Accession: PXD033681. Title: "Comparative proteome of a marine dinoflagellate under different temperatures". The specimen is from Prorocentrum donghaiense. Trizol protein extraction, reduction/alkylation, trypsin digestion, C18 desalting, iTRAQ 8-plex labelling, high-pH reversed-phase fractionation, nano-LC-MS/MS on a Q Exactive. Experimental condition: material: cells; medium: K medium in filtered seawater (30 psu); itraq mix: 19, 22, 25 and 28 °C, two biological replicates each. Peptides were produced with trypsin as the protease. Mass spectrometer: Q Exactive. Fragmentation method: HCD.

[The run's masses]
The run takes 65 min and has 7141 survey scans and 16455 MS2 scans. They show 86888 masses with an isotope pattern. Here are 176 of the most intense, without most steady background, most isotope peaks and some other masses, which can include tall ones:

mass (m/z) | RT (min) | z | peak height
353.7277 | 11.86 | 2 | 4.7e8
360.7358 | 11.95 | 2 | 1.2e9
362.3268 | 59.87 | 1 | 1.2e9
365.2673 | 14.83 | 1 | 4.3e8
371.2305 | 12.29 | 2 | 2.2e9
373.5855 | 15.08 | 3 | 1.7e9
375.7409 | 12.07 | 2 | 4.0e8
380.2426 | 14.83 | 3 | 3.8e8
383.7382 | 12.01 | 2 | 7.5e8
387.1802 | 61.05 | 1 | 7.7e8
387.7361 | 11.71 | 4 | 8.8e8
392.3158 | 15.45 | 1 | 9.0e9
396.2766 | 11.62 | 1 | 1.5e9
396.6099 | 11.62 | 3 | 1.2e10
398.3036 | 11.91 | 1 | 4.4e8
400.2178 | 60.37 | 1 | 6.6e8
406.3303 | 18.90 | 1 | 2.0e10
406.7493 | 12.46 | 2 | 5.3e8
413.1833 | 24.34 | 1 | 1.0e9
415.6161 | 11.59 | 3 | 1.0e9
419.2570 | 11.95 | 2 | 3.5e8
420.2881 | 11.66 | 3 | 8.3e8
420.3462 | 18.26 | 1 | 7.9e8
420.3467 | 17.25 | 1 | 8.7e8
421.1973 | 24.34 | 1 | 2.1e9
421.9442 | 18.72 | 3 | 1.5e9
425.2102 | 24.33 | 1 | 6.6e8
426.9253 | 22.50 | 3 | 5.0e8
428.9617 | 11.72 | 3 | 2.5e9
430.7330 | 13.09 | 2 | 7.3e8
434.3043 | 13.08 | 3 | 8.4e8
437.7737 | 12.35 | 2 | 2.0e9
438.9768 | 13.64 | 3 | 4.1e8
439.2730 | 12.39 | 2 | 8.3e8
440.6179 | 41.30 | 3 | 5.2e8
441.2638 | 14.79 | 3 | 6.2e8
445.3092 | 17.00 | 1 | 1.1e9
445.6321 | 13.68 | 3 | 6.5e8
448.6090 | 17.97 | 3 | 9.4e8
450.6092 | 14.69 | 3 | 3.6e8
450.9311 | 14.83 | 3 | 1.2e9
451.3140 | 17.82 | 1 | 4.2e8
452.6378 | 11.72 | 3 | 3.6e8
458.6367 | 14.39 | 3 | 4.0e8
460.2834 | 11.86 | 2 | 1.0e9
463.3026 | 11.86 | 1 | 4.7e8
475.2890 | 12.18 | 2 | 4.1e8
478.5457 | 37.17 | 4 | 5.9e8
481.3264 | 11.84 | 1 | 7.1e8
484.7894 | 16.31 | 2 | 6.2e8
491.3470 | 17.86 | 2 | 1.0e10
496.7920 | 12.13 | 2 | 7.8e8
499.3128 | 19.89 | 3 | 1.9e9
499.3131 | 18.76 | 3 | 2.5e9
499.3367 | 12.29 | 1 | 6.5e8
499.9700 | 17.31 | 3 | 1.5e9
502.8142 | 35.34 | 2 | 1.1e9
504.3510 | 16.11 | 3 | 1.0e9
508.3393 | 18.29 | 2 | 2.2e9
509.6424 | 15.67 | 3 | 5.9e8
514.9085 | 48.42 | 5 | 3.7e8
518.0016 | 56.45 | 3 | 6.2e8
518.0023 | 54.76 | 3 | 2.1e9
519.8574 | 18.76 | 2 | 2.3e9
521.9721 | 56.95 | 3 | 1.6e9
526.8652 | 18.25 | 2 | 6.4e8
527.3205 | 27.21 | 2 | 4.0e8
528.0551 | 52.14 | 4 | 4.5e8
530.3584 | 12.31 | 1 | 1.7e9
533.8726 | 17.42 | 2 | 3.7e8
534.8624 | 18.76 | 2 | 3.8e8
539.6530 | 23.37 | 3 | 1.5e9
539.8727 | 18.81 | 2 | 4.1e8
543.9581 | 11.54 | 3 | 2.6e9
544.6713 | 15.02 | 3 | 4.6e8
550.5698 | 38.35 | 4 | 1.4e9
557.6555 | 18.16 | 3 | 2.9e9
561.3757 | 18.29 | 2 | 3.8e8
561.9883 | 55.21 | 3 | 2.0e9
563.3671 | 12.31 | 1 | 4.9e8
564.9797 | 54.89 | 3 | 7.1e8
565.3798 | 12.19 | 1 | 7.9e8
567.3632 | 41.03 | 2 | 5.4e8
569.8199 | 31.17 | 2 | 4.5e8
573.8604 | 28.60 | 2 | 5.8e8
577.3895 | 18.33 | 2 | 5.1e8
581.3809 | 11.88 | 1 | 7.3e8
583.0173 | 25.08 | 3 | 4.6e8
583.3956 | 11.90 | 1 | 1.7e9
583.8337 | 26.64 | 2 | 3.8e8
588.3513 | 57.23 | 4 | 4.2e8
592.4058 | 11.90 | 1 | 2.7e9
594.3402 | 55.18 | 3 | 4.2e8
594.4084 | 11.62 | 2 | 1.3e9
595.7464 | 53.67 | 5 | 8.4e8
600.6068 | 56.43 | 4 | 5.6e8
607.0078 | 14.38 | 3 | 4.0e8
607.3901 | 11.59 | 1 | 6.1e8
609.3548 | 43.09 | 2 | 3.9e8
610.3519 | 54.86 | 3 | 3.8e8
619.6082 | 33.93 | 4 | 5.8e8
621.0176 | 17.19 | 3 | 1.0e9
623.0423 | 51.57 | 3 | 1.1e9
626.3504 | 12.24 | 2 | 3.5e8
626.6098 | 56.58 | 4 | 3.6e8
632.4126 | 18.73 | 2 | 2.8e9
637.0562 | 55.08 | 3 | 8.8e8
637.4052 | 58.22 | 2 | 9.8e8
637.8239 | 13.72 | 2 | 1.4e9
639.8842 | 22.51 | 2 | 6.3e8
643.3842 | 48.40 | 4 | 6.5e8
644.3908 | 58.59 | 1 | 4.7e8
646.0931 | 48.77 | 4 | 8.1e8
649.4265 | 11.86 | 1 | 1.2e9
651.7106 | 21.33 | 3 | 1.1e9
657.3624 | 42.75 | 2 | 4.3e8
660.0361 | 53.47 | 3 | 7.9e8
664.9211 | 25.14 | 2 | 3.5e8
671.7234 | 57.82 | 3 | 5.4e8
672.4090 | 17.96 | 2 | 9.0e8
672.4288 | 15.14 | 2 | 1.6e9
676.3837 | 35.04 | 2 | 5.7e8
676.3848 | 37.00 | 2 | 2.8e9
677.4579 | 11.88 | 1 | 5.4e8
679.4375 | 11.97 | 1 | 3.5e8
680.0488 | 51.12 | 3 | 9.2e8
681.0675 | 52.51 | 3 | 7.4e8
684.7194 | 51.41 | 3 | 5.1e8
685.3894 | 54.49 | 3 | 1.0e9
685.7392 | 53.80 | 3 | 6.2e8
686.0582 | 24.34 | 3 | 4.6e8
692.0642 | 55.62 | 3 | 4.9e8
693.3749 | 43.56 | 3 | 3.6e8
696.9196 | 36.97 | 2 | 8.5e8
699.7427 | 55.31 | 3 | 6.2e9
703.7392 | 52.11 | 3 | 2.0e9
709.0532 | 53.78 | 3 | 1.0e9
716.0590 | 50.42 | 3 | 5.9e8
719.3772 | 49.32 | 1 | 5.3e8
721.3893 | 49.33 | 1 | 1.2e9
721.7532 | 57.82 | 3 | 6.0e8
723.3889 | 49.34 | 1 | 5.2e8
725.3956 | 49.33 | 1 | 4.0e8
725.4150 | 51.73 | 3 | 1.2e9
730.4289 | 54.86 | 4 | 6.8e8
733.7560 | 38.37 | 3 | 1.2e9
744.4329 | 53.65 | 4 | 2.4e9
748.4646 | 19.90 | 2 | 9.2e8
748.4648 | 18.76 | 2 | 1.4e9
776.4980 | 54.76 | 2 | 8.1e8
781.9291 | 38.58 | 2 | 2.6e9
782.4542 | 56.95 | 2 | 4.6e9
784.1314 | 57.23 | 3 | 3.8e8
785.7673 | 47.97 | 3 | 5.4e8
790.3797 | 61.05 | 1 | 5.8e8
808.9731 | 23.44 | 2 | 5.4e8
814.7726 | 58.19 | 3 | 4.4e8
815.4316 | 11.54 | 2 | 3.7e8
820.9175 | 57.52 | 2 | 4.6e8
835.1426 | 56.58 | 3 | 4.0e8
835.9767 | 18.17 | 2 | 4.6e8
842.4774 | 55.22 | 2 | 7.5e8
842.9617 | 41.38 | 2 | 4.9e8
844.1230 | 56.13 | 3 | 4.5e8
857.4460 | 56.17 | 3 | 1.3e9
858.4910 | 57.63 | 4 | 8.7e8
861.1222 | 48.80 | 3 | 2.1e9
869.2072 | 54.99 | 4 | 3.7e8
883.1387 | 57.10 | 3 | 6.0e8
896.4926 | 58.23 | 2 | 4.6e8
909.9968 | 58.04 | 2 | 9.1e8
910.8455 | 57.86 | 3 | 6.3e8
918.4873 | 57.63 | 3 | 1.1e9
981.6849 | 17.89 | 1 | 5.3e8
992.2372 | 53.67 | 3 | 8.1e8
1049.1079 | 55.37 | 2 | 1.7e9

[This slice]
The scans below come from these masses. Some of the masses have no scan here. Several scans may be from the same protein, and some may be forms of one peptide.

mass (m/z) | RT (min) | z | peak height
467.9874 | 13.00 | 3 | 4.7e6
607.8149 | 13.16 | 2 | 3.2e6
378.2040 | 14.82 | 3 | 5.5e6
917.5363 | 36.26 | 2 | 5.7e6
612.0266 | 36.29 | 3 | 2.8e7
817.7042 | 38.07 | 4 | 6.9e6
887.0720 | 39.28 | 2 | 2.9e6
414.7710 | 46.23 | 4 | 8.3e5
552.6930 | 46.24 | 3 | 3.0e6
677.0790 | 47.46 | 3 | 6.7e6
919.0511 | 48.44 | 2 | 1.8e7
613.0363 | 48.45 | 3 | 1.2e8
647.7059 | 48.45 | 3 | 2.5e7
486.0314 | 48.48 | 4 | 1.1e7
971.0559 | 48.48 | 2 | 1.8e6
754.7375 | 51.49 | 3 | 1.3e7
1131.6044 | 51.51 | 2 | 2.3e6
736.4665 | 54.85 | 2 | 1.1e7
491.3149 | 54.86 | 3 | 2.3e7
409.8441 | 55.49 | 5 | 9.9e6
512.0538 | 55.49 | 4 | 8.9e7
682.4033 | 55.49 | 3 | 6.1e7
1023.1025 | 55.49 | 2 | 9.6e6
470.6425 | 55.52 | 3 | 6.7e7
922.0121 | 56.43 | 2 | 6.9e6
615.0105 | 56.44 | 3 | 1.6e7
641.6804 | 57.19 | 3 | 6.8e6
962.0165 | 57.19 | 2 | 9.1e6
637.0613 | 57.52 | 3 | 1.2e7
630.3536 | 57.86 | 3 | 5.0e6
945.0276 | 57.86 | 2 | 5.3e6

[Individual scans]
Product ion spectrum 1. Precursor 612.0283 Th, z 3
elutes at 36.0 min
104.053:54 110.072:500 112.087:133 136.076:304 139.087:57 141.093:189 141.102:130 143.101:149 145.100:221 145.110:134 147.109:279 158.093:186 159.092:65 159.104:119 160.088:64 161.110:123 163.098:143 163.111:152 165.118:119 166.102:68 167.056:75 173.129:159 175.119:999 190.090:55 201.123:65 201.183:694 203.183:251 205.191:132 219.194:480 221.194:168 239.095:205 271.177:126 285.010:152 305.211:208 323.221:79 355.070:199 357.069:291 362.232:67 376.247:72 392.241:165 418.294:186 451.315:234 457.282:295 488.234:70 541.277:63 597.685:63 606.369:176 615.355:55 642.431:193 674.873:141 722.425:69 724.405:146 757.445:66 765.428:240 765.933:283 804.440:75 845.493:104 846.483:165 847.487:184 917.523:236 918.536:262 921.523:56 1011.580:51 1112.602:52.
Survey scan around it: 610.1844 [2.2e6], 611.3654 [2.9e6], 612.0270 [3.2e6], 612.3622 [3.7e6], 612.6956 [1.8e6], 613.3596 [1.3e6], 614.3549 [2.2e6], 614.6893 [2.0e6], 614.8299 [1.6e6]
First choice: (+304.21)-SITVTDRDGVVVLR
Certainty: 0.99
Matched peaks: imm. R-NH3 112.087, y1-NH3 158.093, y1 175.119, y2-NH3 271.177, tag ion 305.211, b1 392.241, y8^2 457.282, b3 606.369, y6 642.431, b10^2 674.873, b11^2 724.405, y7 757.445, b12-NH3^2 765.428, b12-NH3^2 iso1 765.933, b6 921.523, y10-NH3 1112.602

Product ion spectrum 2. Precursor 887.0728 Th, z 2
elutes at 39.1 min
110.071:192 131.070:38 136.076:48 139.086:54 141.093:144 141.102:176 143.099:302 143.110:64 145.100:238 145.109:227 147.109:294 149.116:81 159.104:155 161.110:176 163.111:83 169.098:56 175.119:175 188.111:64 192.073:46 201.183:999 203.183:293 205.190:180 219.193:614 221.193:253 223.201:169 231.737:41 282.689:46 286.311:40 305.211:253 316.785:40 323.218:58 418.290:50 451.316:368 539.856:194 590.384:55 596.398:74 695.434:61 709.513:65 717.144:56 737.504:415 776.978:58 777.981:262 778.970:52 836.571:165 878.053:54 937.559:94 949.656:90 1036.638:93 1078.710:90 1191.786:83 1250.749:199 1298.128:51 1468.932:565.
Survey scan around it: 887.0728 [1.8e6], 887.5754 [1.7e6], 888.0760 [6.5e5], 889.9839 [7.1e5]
First choice: (+304.21)-K(+304.21)VLELMK(+304.21)
Certainty: 0.75
Runners-up: something unlisted (0.25)
Matched peaks: tag ion 305.211, y1 451.316, b4^2 539.856, b5^2 596.398, y3 695.434, a1 709.513, b1 737.504, b2 836.571, precursor-H2O^2 878.053, y5 937.559, b3 949.656, y6 1036.638, b4 1078.710, b5 1191.786

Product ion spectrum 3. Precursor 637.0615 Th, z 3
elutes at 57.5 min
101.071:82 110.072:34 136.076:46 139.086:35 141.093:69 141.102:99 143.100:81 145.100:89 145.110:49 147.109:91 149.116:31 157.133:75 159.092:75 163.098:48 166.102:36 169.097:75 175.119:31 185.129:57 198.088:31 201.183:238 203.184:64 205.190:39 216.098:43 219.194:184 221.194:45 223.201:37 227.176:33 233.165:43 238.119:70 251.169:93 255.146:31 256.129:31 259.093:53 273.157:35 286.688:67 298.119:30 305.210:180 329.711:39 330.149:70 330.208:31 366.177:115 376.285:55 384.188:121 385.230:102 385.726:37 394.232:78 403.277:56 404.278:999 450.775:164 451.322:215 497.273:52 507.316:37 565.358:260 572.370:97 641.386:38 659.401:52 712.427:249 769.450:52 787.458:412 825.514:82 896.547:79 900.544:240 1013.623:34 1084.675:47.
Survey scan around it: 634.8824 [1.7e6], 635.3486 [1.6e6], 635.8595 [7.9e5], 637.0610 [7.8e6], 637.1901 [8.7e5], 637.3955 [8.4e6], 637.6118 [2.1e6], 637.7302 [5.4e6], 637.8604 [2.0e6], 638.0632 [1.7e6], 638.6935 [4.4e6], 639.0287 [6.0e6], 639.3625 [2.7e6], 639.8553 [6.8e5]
First choice: (+304.21)-VPASQLLALFNK(+304.21)
Certainty: 0.99
Matched peaks: imm. Q 101.071, internal PA-CO 141.102, internal LA-CO 157.133, internal PA 169.097, internal LA 185.129, internal SQ-H2O 198.088, internal SQ 216.098, internal LL 227.176, internal PAS-H2O 238.119, internal PAS 256.129, tag ion 305.210, a1 376.285, internal PASQ 384.188, b1 404.278, y1 451.322, internal PASQL 497.273, y2 565.358, b3 572.370, b4-H2O 641.386, b4 659.401, y3 712.427, b5-H2O 769.450, b5 787.458, y4 825.514, y5 896.547, b6 900.544, b7 1013.623, b8 1084.675

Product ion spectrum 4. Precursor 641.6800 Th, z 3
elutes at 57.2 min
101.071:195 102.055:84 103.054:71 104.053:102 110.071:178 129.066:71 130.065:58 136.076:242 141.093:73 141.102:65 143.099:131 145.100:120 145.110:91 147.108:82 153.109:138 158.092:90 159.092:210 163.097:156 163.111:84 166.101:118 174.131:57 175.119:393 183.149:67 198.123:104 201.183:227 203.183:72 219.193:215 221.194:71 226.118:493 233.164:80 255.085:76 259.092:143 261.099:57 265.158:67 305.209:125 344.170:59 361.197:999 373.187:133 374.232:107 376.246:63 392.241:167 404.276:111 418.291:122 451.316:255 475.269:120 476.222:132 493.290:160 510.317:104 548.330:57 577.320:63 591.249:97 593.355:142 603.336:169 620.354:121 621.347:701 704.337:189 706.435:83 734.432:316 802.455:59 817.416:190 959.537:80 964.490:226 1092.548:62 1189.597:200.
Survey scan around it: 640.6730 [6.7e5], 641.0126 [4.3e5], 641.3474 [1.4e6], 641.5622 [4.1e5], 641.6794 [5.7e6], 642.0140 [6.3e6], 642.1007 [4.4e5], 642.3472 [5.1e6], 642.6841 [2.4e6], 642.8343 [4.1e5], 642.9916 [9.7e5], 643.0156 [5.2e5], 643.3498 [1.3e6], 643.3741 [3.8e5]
First choice: (+304.21)-STQLPQFLLDDWR
Certainty: 0.99
Matched peaks: imm. Q 101.071, y1-NH3 158.092, imm. W 159.092, y1 175.119, internal PQ-CO 198.123, internal PQ 226.118, tag ion 305.209, y2-NH3 344.170, y2 361.197, internal PQF 373.187, b1 392.241, y3 476.222, b2 493.290, y4 591.249, a3 593.355, b3-H2O 603.336, b3 621.347, y5 704.337, a4 706.435, b4 734.432, y6 817.416, b6 959.537, y7 964.490, y8 1092.548, y9 1189.597

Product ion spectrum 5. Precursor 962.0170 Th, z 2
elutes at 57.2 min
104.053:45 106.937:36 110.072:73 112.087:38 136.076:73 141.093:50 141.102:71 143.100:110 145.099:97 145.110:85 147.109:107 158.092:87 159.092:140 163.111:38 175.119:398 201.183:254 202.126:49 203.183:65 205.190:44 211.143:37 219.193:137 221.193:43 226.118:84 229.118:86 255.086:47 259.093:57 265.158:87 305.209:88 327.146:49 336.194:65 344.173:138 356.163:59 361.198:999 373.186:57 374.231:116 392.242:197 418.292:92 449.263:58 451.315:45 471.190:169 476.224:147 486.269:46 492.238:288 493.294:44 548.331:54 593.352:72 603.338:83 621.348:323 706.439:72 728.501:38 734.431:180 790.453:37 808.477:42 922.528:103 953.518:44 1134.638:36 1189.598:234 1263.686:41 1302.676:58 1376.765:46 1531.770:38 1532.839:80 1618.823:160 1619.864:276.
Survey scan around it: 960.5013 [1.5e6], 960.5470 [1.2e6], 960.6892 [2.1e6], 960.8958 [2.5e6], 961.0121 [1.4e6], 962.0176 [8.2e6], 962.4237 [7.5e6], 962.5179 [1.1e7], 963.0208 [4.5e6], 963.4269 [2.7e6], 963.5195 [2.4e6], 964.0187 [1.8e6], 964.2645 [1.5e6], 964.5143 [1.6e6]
Same neutral mass as scan 4, in a different charge state and at about the same time. Recurring here: that scan's b1, b2, b3, b4, y1, y2, y3 and y9.
First choice: (+304.21)-STQLPQFLLDDWR
Certainty: 0.99
Matched peaks: imm. R-NH3 112.087, y1-NH3 158.092, imm. W 159.092, y1 175.119, internal LP 211.143, internal PQ 226.118, internal LD 229.118, tag ion 305.209, y2-NH3 344.173, y2 361.198, internal PQF 373.186, b1 392.242, y3 476.224, internal LPQF 486.269, b2 493.294, a3 593.352, b3-H2O 603.338, b3 621.348, a4 706.439, b4 734.431, y9 1189.598, y10 1302.676, y12 1531.770

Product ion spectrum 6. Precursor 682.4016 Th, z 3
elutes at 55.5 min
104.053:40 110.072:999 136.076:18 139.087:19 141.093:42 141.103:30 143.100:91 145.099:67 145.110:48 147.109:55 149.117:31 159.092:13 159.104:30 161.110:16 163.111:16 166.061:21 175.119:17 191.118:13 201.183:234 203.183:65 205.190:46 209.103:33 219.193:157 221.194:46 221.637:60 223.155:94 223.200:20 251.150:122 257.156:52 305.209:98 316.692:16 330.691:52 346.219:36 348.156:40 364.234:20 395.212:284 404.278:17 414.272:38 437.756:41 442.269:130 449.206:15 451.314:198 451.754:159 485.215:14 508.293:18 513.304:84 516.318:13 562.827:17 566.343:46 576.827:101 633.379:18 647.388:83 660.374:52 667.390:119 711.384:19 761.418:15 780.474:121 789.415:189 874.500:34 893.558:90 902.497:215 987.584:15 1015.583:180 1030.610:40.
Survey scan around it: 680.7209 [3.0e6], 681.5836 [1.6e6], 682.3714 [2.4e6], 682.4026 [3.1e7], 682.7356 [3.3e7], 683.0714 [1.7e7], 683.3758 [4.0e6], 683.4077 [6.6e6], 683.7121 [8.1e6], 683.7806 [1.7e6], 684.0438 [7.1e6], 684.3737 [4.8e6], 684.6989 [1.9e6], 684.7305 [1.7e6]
First choice: (+304.21)-HAFEIIHLLTDK(+304.21)
Certainty: 0.99
Matched peaks: imm. H 110.072, b1^2 221.637, internal IH-CO 223.155, internal IH 251.150, b2^2 257.156, tag ion 305.209, b3^2 330.691, internal AFE 348.156, internal IIH 364.234, b4^2 395.212, a1 414.272, b1 442.269, y1 451.314, b5^2 451.754, b6^2 508.293, b2 513.304, y2 566.343, b7^2 576.827, b3 660.374, y3 667.390, a4 761.418, y4 780.474, b4 789.415, a5 874.500, y5 893.558, b5 902.497, a6 987.584, b6 1015.583, y6 1030.610

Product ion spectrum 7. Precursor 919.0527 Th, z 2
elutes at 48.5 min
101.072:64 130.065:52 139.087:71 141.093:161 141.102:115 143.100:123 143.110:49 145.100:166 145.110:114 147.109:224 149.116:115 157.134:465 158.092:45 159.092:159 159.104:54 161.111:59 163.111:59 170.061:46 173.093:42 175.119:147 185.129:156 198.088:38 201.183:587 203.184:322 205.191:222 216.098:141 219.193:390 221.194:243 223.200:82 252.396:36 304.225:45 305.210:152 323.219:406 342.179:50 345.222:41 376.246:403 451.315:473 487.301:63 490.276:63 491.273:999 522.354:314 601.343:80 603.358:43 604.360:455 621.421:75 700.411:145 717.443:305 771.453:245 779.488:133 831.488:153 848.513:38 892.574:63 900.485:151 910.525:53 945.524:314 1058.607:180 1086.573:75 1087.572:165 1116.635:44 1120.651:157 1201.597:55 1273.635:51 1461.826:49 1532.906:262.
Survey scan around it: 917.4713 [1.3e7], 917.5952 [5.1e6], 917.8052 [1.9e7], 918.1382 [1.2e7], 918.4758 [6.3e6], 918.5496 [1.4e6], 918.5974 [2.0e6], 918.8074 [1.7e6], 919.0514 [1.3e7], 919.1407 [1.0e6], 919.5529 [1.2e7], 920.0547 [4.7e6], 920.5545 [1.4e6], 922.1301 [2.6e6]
First choice: (+304.21)-ADLINNLGTVAK(+304.21)
Certainty: 0.99
Matched peaks: tag ion 305.210, b1 376.246, y1 451.315, b2 491.273, y2 522.354, b3 604.360, y3 621.421, b4 717.443, y5 779.488, b5 831.488, y6 892.574, precursor-NH3^2 910.525, b6 945.524, b7 1058.607, y8 1120.651, y11 1461.826

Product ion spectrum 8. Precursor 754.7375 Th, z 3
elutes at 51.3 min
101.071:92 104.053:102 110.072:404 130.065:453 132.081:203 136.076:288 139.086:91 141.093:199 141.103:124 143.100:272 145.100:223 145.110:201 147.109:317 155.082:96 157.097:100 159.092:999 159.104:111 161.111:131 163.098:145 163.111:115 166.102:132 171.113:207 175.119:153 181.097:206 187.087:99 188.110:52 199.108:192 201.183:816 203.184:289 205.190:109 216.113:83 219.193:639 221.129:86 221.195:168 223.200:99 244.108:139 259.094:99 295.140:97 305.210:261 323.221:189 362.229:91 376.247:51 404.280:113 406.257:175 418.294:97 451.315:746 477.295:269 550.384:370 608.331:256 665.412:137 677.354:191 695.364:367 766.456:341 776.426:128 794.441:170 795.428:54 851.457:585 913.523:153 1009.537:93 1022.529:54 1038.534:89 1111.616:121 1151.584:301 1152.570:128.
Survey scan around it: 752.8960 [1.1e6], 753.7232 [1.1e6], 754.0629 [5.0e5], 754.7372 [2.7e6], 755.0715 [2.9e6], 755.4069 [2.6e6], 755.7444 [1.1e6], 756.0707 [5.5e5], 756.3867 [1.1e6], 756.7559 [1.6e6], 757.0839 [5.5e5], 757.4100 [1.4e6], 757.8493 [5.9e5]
First choice: (+304.21)-TAMSVGWNPTFTDVK(+304.21)
Certainty: 0.99
Matched peaks: imm. M 104.053, imm. W 159.092, tag ion 305.210, b1 406.257, y1 451.315, b2 477.295, y2 550.384, b3 608.331, y3 665.412, b4-H2O 677.354, b4 695.364, y4 766.456, b5-H2O 776.426, b5 794.441, b6 851.457, y5 913.523, y7 1111.616, b8 1151.584

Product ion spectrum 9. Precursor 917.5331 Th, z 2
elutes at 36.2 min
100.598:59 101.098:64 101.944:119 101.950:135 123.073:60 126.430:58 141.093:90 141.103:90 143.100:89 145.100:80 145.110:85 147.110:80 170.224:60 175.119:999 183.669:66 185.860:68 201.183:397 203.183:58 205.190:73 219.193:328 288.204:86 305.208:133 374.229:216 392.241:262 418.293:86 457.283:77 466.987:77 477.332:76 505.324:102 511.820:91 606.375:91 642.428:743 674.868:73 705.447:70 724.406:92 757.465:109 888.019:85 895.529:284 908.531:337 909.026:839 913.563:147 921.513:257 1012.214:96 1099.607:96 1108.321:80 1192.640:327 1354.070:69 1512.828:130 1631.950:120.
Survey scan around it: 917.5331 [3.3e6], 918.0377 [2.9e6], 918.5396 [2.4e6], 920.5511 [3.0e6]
The same neutral mass as scan 1, at another charge and at about the same time. Shared peaks include that scan's b1, b3, b6, b10^2, b11^2, y1, y6 and y8^2.
First choice: (+304.21)-SITVTDRDGVVVLR
Certainty: 0.99
Matched peaks: y1 175.119, y2 288.204, b1 392.241, y8^2 457.283, a2 477.332, b2 505.324, b3 606.375, y6 642.428, b10^2 674.868, b4 705.447, b11^2 724.406, y7 757.465, precursor-H2O^2 908.531, precursor-NH3^2 909.026, y8 913.563, b6 921.513, b8 1192.640

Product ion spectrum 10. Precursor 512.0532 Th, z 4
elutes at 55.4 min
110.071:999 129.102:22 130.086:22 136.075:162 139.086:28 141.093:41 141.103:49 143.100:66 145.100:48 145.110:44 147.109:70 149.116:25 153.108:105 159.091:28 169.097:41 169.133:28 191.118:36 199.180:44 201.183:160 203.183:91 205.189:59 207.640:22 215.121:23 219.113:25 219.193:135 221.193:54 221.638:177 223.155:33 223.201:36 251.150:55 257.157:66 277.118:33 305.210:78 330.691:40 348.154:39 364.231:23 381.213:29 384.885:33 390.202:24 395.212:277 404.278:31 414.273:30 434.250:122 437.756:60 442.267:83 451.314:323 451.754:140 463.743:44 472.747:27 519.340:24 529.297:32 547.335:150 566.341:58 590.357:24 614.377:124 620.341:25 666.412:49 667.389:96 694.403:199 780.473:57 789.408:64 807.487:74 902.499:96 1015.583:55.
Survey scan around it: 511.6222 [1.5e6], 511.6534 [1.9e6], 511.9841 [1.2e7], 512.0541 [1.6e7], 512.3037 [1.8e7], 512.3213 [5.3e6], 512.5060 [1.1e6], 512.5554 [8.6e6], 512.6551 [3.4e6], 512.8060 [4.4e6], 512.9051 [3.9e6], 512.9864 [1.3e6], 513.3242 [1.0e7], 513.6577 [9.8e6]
Same neutral mass as scan 6, at another charge and at about the same time. The peaks in common include scan 6's b4^2, b5, b5^2, b6, y1, y2, y3 and y4.
First choice: (+304.21)-HAFEIIHLLTDK(+304.21)
Certainty: 0.99
Matched peaks: imm. H 110.071, internal AF-CO 191.118, internal AF 219.113, b1^2 221.638, internal IH-CO 223.155, internal IH 251.150, b2^2 257.157, internal FE 277.118, tag ion 305.210, b3^2 330.691, internal AFE 348.154, internal IIH 364.231, b7^3 384.885, internal FEI 390.202, b4^2 395.212, a1 414.273, b1 442.267, y1 451.314, b5^2 451.754, y2 566.341, y3 667.389, y4 780.473, b4 789.408, b5 902.499, b6 1015.583

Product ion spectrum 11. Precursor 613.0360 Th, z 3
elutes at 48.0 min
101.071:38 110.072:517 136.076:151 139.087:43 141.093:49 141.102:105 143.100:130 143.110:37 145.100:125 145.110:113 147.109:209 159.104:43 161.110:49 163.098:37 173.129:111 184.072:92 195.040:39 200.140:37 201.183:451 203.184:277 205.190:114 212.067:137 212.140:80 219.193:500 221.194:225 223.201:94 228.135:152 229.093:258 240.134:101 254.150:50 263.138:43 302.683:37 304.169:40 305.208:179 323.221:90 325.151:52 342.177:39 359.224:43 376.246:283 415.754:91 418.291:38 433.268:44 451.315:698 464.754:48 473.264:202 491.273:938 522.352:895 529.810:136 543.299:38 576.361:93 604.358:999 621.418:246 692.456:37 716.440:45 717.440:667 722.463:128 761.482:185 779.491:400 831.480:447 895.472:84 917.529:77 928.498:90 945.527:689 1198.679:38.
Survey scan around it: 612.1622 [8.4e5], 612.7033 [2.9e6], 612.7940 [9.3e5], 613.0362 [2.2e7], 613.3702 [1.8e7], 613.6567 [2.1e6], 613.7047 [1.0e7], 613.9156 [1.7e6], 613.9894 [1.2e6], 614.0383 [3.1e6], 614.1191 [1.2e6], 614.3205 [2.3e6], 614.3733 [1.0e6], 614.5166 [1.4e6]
The same neutral mass as scan 7, at another charge. Shared peaks include scan 7's b3, b4, b5, b6, y1, y2, y3 and y5.
First choice: (+304.21)-ADLINNLGTVAK(+304.21)
Certainty: 0.99
Matched peaks: internal NN 229.093, tag ion 305.208, internal INN 342.177, b1 376.246, y1 451.315, b2-H2O 473.264, b2 491.273, y2 522.352, a3 576.361, b3 604.358, y3 621.418, b4 717.440, y4 722.463, y5-H2O 761.482, y5 779.491, b5 831.480, a6 917.529, b6-NH3 928.498, b6 945.527, b9-H2O 1198.679

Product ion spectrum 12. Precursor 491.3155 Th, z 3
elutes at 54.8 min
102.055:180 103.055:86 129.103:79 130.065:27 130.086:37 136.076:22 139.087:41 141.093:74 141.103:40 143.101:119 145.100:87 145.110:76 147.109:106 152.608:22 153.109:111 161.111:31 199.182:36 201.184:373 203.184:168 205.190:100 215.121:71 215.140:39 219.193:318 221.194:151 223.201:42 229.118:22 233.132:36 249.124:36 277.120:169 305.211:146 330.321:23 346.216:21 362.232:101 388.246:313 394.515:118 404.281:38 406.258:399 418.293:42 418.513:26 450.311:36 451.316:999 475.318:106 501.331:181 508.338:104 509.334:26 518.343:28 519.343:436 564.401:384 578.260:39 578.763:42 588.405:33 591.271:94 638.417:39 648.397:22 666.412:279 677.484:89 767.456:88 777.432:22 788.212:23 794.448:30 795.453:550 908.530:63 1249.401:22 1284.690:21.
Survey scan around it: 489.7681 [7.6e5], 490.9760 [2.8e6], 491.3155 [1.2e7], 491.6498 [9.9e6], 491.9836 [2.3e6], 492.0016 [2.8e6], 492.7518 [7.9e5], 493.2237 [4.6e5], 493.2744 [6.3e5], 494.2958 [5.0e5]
First choice: (+304.21)-TIFEIIK(+304.21)
Certainty: 0.98
Matched peaks: imm. E 102.055, internal FE-CO 249.124, internal FE 277.120, tag ion 305.211, b1 406.258, y1 451.316, b2-H2O 501.331, b2 519.343, y2 564.401, a3 638.417, b3-H2O 648.397, b3 666.412, y3 677.484, a4 767.456, b4 795.453, b5 908.530

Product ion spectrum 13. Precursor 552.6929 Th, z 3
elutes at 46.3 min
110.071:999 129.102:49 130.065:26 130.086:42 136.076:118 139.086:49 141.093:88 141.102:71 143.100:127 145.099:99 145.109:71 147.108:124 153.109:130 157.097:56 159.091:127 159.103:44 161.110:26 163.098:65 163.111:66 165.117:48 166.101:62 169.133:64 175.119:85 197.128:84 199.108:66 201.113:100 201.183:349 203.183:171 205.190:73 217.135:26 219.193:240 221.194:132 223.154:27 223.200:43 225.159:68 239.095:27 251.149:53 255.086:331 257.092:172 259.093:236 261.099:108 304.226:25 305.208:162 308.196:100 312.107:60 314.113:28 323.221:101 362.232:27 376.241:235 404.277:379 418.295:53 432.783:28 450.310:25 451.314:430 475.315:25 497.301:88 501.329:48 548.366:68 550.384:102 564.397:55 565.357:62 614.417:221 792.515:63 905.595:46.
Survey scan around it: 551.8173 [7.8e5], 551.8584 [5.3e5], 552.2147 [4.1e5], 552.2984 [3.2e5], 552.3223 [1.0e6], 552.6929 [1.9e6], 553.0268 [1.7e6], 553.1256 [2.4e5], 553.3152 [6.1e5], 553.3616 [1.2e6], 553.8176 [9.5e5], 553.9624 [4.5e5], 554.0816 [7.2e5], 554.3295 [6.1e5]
First choice: (+304.21)-VPIHLELVK(+304.21)
Certainty: 0.95
Matched peaks: imm. H 110.071, b4^2 376.241, b1 404.277, b5^2 432.783, y1 451.314, b6^2 497.301, b2 501.329, y2 550.384, b3 614.417, y4 792.515, y5 905.595

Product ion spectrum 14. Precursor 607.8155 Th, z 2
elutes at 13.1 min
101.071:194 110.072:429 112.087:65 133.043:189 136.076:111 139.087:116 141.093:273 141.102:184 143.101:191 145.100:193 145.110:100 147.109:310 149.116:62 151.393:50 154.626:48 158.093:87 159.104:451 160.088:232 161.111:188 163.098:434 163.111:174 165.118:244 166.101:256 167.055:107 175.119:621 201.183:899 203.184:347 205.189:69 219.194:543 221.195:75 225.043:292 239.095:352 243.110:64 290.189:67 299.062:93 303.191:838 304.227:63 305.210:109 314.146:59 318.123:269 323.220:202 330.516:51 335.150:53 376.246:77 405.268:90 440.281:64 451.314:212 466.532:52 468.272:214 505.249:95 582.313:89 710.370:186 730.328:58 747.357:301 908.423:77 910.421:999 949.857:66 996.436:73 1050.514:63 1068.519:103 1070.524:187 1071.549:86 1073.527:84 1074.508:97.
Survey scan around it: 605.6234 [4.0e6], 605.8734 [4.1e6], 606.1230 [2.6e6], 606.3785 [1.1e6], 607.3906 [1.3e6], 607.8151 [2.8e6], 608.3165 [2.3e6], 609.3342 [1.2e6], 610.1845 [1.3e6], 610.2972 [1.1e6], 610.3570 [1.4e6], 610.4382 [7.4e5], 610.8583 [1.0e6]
First choice: (+304.21)-YNQAVC(+57.02)R
Certainty: 0.50
Runners-up: something unlisted (0.50)
Matched peaks: imm. Q 101.071, imm. R-NH3 112.087, imm. C(cam) 133.043, imm. Y 136.076, y1-NH3 158.093, y1 175.119, tag ion 305.210, y2-NH3 318.123, y2 335.150, a1 440.281, b1 468.272, y4 505.249, b2 582.313, b3 710.370, y6-NH3 730.328, y6 747.357

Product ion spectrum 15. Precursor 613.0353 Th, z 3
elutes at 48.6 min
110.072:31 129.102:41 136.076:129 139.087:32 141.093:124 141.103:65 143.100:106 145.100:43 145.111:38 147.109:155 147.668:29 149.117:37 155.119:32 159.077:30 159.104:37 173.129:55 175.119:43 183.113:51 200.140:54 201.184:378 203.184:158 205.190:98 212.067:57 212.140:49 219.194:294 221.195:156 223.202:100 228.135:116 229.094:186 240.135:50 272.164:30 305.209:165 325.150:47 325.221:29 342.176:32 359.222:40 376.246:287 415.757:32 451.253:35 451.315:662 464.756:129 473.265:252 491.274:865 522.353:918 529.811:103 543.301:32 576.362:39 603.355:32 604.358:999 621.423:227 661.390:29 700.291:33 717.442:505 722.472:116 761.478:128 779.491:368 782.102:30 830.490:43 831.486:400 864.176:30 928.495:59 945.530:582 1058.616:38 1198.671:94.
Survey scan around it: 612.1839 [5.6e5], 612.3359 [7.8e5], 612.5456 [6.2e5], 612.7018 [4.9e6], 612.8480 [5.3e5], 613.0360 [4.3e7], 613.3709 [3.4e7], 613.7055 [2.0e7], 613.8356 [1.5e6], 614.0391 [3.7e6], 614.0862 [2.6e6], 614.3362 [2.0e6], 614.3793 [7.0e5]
The same precursor as scan 11. Shared peaks include that scan's b4, b5, b6, y1, y2, y3, y4 and y5.
First choice: (+304.21)-ADLINNLGTVAK(+304.21)
Certainty: 0.99
Matched peaks: internal GT 159.077, internal IN-CO 200.140, internal IN 228.135, internal NN 229.094, tag ion 305.209, internal INN 342.176, b1 376.246, y1 451.315, b2-H2O 473.265, b2 491.274, y2 522.353, a3 576.362, b3 604.358, y3 621.423, b4 717.442, y4 722.472, y5-H2O 761.478, y5 779.491, b5 831.486, b6-NH3 928.495, b6 945.530, b7 1058.616, b9-H2O 1198.671

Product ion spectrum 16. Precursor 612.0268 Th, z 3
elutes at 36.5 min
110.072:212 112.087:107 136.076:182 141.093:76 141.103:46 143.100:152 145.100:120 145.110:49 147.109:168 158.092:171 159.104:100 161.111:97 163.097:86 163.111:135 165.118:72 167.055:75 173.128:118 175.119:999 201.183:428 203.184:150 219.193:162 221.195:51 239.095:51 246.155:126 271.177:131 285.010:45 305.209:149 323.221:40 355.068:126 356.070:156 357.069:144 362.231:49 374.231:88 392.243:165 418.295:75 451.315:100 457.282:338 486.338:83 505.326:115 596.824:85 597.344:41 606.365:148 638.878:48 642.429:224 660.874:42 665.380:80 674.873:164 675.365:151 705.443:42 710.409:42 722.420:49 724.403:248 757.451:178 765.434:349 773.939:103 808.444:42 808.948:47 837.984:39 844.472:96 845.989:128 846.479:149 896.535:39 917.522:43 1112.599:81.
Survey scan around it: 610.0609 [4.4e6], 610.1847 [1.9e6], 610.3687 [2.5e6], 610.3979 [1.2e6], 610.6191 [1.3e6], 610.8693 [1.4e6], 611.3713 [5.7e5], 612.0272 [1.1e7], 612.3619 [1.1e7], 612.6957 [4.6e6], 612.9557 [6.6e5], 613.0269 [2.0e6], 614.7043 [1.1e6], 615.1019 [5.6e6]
The same precursor as scan 1. Recurring here: scan 1's b1, b3, b10^2, b11^2, y1, y6, y7 and y8^2.
First choice: (+304.21)-SITVTDRDGVVVLR
Certainty: 0.99
Matched peaks: imm. R-NH3 112.087, y1-NH3 158.092, y1 175.119, y2-NH3 271.177, tag ion 305.209, b1 392.243, y8^2 457.282, y4 486.338, b2 505.326, b8^2 596.824, b3 606.365, y6 642.429, y12^2 665.380, b10^2 674.873, b4 705.443, b11^2 724.403, y7 757.451, b12-NH3^2 765.434, b12^2 773.939, y8-NH3 896.535, y10-NH3 1112.599

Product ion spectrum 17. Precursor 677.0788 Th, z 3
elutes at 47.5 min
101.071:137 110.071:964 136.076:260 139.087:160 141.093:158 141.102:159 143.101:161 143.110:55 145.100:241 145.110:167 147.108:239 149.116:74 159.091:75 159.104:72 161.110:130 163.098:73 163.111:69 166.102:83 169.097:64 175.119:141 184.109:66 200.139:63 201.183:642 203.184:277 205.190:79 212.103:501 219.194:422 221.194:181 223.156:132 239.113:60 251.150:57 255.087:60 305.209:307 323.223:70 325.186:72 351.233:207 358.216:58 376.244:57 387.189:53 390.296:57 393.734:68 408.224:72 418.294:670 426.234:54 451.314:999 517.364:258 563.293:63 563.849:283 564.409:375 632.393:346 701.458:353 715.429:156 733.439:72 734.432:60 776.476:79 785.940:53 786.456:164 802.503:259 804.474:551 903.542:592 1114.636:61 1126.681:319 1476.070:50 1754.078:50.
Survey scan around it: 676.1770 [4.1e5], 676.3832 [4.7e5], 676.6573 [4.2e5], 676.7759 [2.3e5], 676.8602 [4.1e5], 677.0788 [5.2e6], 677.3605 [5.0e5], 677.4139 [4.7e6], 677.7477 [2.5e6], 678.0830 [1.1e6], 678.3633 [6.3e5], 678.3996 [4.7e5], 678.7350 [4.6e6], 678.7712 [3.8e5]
First choice: (+304.21)-IVDTAVPNLTHIK(+304.21)
Certainty: 0.99
Matched peaks: imm. H 110.071, internal PN-CO 184.109, internal PN 212.103, internal HI-CO 223.156, internal TH 239.113, internal HI 251.150, tag ion 305.209, internal PNL 325.186, y3^2 351.233, internal VDTA 387.189, a1 390.296, b1 418.294, internal PNLT 426.234, y1 451.314, b2 517.364, internal PNLTH 563.293, y7^2 563.849, y2 564.409, b3 632.393, y3 701.458, b4-H2O 715.429, b4 733.439, a5 776.476, b5-H2O 786.456, y4 802.503, b5 804.474, b6 903.542, b8 1114.636, y7 1126.681

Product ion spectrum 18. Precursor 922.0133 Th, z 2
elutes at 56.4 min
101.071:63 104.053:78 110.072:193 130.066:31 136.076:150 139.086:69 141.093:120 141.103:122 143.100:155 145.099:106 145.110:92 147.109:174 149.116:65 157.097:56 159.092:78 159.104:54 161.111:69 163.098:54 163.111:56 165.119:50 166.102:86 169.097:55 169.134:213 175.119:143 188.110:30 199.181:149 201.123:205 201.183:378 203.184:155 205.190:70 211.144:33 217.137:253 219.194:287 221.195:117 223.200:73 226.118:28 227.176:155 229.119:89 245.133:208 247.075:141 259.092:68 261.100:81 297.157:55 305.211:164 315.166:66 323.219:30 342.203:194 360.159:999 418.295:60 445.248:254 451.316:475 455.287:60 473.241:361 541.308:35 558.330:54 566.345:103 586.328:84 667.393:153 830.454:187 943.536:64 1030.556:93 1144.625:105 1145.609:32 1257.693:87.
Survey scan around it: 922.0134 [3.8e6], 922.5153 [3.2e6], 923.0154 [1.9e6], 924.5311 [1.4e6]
First choice: LMDIIINSLYTDK(+304.21)
Certainty: 0.99
Matched peaks: imm. M 104.053, imm. Y 136.076, a2 217.137, b2 245.133, internal INS-H2O 297.157, tag ion 305.211, internal INS 315.166, internal DII 342.203, b3 360.159, a4 445.248, y1 451.316, internal DIII 455.287, b4 473.241, a5 558.330, y2 566.345, b5 586.328, y3 667.393, y4 830.454, y5 943.536, y6 1030.556, y7 1144.625, y8 1257.693

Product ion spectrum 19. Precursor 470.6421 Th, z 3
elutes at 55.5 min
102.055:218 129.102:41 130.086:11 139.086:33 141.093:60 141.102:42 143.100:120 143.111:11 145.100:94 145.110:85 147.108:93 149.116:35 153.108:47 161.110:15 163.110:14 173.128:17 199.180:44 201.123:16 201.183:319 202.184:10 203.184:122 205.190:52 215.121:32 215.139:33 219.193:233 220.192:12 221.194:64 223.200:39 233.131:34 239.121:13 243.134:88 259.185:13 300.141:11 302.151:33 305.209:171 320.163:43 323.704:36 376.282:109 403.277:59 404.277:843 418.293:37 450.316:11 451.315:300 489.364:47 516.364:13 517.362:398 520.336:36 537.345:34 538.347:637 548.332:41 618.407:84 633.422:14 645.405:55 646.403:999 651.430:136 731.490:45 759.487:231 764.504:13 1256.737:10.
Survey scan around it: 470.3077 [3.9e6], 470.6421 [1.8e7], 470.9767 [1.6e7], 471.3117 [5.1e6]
First choice: (+304.21)-LVEIPTK(+304.21) isolated at M+2
Certainty: 0.40
Runners-up: (+304.21)-LVELPTK(+304.21) isolated at M+2 (0.40); something unlisted (0.20)
These differ only by I and L, which have the same mass.
Matched peaks, taking the likeliest candidate: imm. E 102.055, tag ion 305.209, b1 418.293, y1 451.315, a2 489.364, b2 517.362, a3 618.407, b3 646.403, a4 731.490, b4 759.487

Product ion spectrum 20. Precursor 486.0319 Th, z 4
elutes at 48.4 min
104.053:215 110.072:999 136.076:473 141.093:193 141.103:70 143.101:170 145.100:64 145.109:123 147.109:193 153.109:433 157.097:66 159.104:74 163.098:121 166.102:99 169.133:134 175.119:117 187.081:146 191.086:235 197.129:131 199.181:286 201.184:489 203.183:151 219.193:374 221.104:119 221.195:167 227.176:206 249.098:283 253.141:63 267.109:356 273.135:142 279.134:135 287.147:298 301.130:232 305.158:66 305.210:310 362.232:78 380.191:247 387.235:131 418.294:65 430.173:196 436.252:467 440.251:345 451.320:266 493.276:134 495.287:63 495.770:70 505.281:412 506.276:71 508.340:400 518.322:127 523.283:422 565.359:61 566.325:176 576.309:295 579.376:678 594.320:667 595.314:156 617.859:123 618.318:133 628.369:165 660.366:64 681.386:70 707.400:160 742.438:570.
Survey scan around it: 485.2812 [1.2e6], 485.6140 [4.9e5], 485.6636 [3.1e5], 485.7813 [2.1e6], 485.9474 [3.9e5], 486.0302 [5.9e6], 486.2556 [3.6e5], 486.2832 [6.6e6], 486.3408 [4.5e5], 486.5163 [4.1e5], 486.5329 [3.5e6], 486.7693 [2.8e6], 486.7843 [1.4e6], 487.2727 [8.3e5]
First choice: (+304.21)-MSAILIEHYAGK(+304.21)
Certainty: 0.99
Matched peaks: imm. M 104.053, imm. H 110.072, imm. Y 136.076, internal IL-CO 199.181, internal IL 227.176, internal EH-H2O 249.098, internal EH 267.109, internal HY-CO 273.135, internal HY 301.130, tag ion 305.210, internal IEH 380.191, internal EHY 430.173, b1 436.252, y5^2 440.251, y1 451.320, internal LIEH 493.276, a2 495.287, y6-H2O^2 495.770, y2 508.340, b2 523.283, a3 566.325, b3-H2O 576.309, y3 579.376, b3 594.320, y8^2 617.859, b4 707.400, y4 742.438

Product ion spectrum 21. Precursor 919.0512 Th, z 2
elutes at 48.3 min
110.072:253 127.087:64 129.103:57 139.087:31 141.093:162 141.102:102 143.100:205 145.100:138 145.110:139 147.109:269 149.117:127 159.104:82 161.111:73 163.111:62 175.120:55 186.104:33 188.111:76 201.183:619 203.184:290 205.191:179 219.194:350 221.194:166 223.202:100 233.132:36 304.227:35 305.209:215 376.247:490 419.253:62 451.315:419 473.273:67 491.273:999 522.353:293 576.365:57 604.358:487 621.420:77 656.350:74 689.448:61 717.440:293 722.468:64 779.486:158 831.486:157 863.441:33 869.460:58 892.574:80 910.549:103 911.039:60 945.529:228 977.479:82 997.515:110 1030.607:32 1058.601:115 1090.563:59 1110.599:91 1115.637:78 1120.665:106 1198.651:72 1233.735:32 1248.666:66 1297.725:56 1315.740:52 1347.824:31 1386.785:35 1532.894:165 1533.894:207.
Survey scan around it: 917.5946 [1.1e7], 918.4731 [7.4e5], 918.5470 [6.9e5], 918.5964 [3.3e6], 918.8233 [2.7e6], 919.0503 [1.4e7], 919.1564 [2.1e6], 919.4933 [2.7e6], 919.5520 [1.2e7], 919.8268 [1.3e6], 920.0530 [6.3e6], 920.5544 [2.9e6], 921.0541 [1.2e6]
Same neutral mass as scan 11, in a different charge state and at about the same time. Shared peaks include scan 11's b4, b5, b6, y1, y2, y3, y4 and y5.
First choice: (+304.21)-ADLINNLGTVAK(+304.21)
Certainty: 0.99
Matched peaks: tag ion 305.209, b1 376.247, y1 451.315, b2 491.273, y2 522.353, a3 576.365, b3 604.358, y3 621.420, a4 689.448, b4 717.440, y4 722.468, y5 779.486, b5 831.486, y6 892.574, precursor-NH3^2 910.549, b6 945.529, a7 1030.607, b7 1058.601, b8 1115.637, y8 1120.665, b9-H2O 1198.651, y9 1233.735, b10-H2O 1297.725, b10 1315.740, b11 1386.785

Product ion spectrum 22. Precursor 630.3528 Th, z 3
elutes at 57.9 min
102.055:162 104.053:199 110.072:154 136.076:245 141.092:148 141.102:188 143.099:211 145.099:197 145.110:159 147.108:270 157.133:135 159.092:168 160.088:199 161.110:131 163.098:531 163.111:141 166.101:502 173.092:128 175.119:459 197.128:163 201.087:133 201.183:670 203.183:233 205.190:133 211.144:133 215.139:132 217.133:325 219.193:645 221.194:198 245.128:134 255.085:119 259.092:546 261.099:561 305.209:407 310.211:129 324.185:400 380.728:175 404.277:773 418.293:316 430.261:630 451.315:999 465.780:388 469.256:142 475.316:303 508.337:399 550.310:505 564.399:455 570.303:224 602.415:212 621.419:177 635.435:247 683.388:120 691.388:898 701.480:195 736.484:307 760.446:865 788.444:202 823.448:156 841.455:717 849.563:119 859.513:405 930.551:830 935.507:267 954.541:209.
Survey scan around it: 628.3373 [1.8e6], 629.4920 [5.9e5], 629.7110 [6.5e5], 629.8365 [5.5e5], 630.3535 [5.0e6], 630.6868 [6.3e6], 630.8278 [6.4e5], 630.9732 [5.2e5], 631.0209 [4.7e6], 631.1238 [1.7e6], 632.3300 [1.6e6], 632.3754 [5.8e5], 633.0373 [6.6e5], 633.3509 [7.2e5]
First choice: (+304.21)-VATDPFIGTLTFFR
Certainty: 0.99
Matched peaks: y1 175.119, b1 404.277, y3 469.256, b2 475.316, y4 570.303, y5 683.388, b4 691.388, a5 760.446, b5 788.444, y7-H2O 823.448, y7 841.455, b6 935.507, y8 954.541

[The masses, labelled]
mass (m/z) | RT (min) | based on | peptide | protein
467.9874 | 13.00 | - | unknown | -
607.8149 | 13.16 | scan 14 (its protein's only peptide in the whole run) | (+304.21)-YNQAVC(+57.02)R (uncertain) | Pentacotripeptide-repeat region of PRORP domain-containing protein (A0ABN9PB18), if the peptide is right (rests on one peptide)
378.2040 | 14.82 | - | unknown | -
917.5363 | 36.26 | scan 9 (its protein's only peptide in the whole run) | (+304.21)-SITVTDRDGVVVLR | Roadblock/LAMTOR2 domain-containing protein (A0ABN9VU32) (rests on one peptide)
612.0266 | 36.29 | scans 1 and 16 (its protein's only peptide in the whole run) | (+304.21)-SITVTDRDGVVVLR | Roadblock/LAMTOR2 domain-containing protein (A0ABN9VU32) (rests on one peptide)
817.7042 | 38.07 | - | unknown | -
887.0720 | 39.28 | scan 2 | (+304.21)-K(+304.21)VLELMK(+304.21) (uncertain) | Histidine kinase/HSP90-like ATPase domain-containing protein (A0ABN9WQ13), if the peptide is right
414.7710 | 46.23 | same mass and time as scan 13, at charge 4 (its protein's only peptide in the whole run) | (+304.21)-VPIHLELVK(+304.21) | Protein kinase domain-containing protein (A0ABN9QKF3) (rests on one peptide)
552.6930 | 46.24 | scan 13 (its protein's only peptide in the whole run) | (+304.21)-VPIHLELVK(+304.21) | Protein kinase domain-containing protein (A0ABN9QKF3) (rests on one peptide)
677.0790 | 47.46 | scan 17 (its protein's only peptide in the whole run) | (+304.21)-IVDTAVPNLTHIK(+304.21) | Uncharacterized protein (A0ABN9RX85) (rests on one peptide)
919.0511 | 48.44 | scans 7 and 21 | (+304.21)-ADLINNLGTVAK(+304.21) | Histidine kinase/HSP90-like ATPase domain-containing protein (A0ABN9WQ13)
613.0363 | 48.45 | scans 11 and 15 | (+304.21)-ADLINNLGTVAK(+304.21) | Histidine kinase/HSP90-like ATPase domain-containing protein (A0ABN9WQ13)
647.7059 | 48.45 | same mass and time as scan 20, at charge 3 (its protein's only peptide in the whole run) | (+304.21)-MSAILIEHYAGK(+304.21) | threonine--tRNA ligase (A0ABN9WLU0) (rests on one peptide)
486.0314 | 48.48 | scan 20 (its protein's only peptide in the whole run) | (+304.21)-MSAILIEHYAGK(+304.21) | threonine--tRNA ligase (A0ABN9WLU0) (rests on one peptide)
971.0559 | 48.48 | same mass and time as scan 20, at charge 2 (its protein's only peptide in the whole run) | (+304.21)-MSAILIEHYAGK(+304.21) | threonine--tRNA ligase (A0ABN9WLU0) (rests on one peptide)
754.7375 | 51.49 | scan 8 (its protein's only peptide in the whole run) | (+304.21)-TAMSVGWNPTFTDVK(+304.21) | riboflavin kinase (A0ABN9WDU7) (rests on one peptide)
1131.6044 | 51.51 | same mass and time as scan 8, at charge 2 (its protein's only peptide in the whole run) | (+304.21)-TAMSVGWNPTFTDVK(+304.21) | riboflavin kinase (A0ABN9WDU7) (rests on one peptide)
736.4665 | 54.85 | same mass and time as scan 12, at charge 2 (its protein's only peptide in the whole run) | (+304.21)-TIFEIIK(+304.21) | 60S acidic ribosomal protein P2 (A0ABN9UPZ1) (rests on one peptide)
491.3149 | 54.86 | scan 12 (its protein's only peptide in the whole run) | (+304.21)-TIFEIIK(+304.21) | 60S acidic ribosomal protein P2 (A0ABN9UPZ1) (rests on one peptide)
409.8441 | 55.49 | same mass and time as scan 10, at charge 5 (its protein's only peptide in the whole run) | (+304.21)-HAFEIIHLLTDK(+304.21) | Small ribosomal subunit protein uS7 domain-containing protein (A0ABN9WM38) (rests on one peptide)
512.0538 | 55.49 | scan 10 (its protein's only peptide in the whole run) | (+304.21)-HAFEIIHLLTDK(+304.21) | Small ribosomal subunit protein uS7 domain-containing protein (A0ABN9WM38) (rests on one peptide)
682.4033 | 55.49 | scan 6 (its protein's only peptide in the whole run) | (+304.21)-HAFEIIHLLTDK(+304.21) | Small ribosomal subunit protein uS7 domain-containing protein (A0ABN9WM38) (rests on one peptide)
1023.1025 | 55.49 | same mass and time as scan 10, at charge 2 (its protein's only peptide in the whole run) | (+304.21)-HAFEIIHLLTDK(+304.21) | Small ribosomal subunit protein uS7 domain-containing protein (A0ABN9WM38) (rests on one peptide)
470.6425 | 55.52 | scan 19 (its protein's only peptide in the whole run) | (+304.21)-LVEIPTK(+304.21) isolated at M+2 (only a guess) | Reverse transcriptase Ty1/copia-type domain-containing protein (A0ABN9WKJ1), if the peptide is right (rests on one peptide)
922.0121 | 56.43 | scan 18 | LMDIIINSLYTDK(+304.21) | Histidine kinase/HSP90-like ATPase domain-containing protein (A0ABN9WQ13)
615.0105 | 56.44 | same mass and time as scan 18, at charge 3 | LMDIIINSLYTDK(+304.21) | Histidine kinase/HSP90-like ATPase domain-containing protein (A0ABN9WQ13)
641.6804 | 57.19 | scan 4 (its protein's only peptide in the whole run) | (+304.21)-STQLPQFLLDDWR | Helicase ATP-binding domain-containing protein (A0ABN9X0E7) (rests on one peptide)
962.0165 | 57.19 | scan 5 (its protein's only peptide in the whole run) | (+304.21)-STQLPQFLLDDWR | Helicase ATP-binding domain-containing protein (A0ABN9X0E7) (rests on one peptide)
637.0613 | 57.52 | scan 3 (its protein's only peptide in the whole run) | (+304.21)-VPASQLLALFNK(+304.21) | RNA cytidine acetyltransferase (A0ABN9PP44) (rests on one peptide)
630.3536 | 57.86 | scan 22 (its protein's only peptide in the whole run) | (+304.21)-VATDPFIGTLTFFR | Translation elongation factor EFG/EF2 domain-containing protein (A0ABN9SKN4) (rests on one peptide)
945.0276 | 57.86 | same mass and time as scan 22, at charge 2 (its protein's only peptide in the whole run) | (+304.21)-VATDPFIGTLTFFR | Translation elongation factor EFG/EF2 domain-containing protein (A0ABN9SKN4) (rests on one peptide)

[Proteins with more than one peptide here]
- Scans 7, 11, 15, 18 and 21: 2 peptides of Histidine kinase/HSP90-like ATPase domain-containing protein (PCOR1329_LOCUS69504, A0ABN9WQ13, Prorocentrum cordatum). These scans cover residues 61-73 and 133-144 of its 800 residues. Scan 2 may belong here too.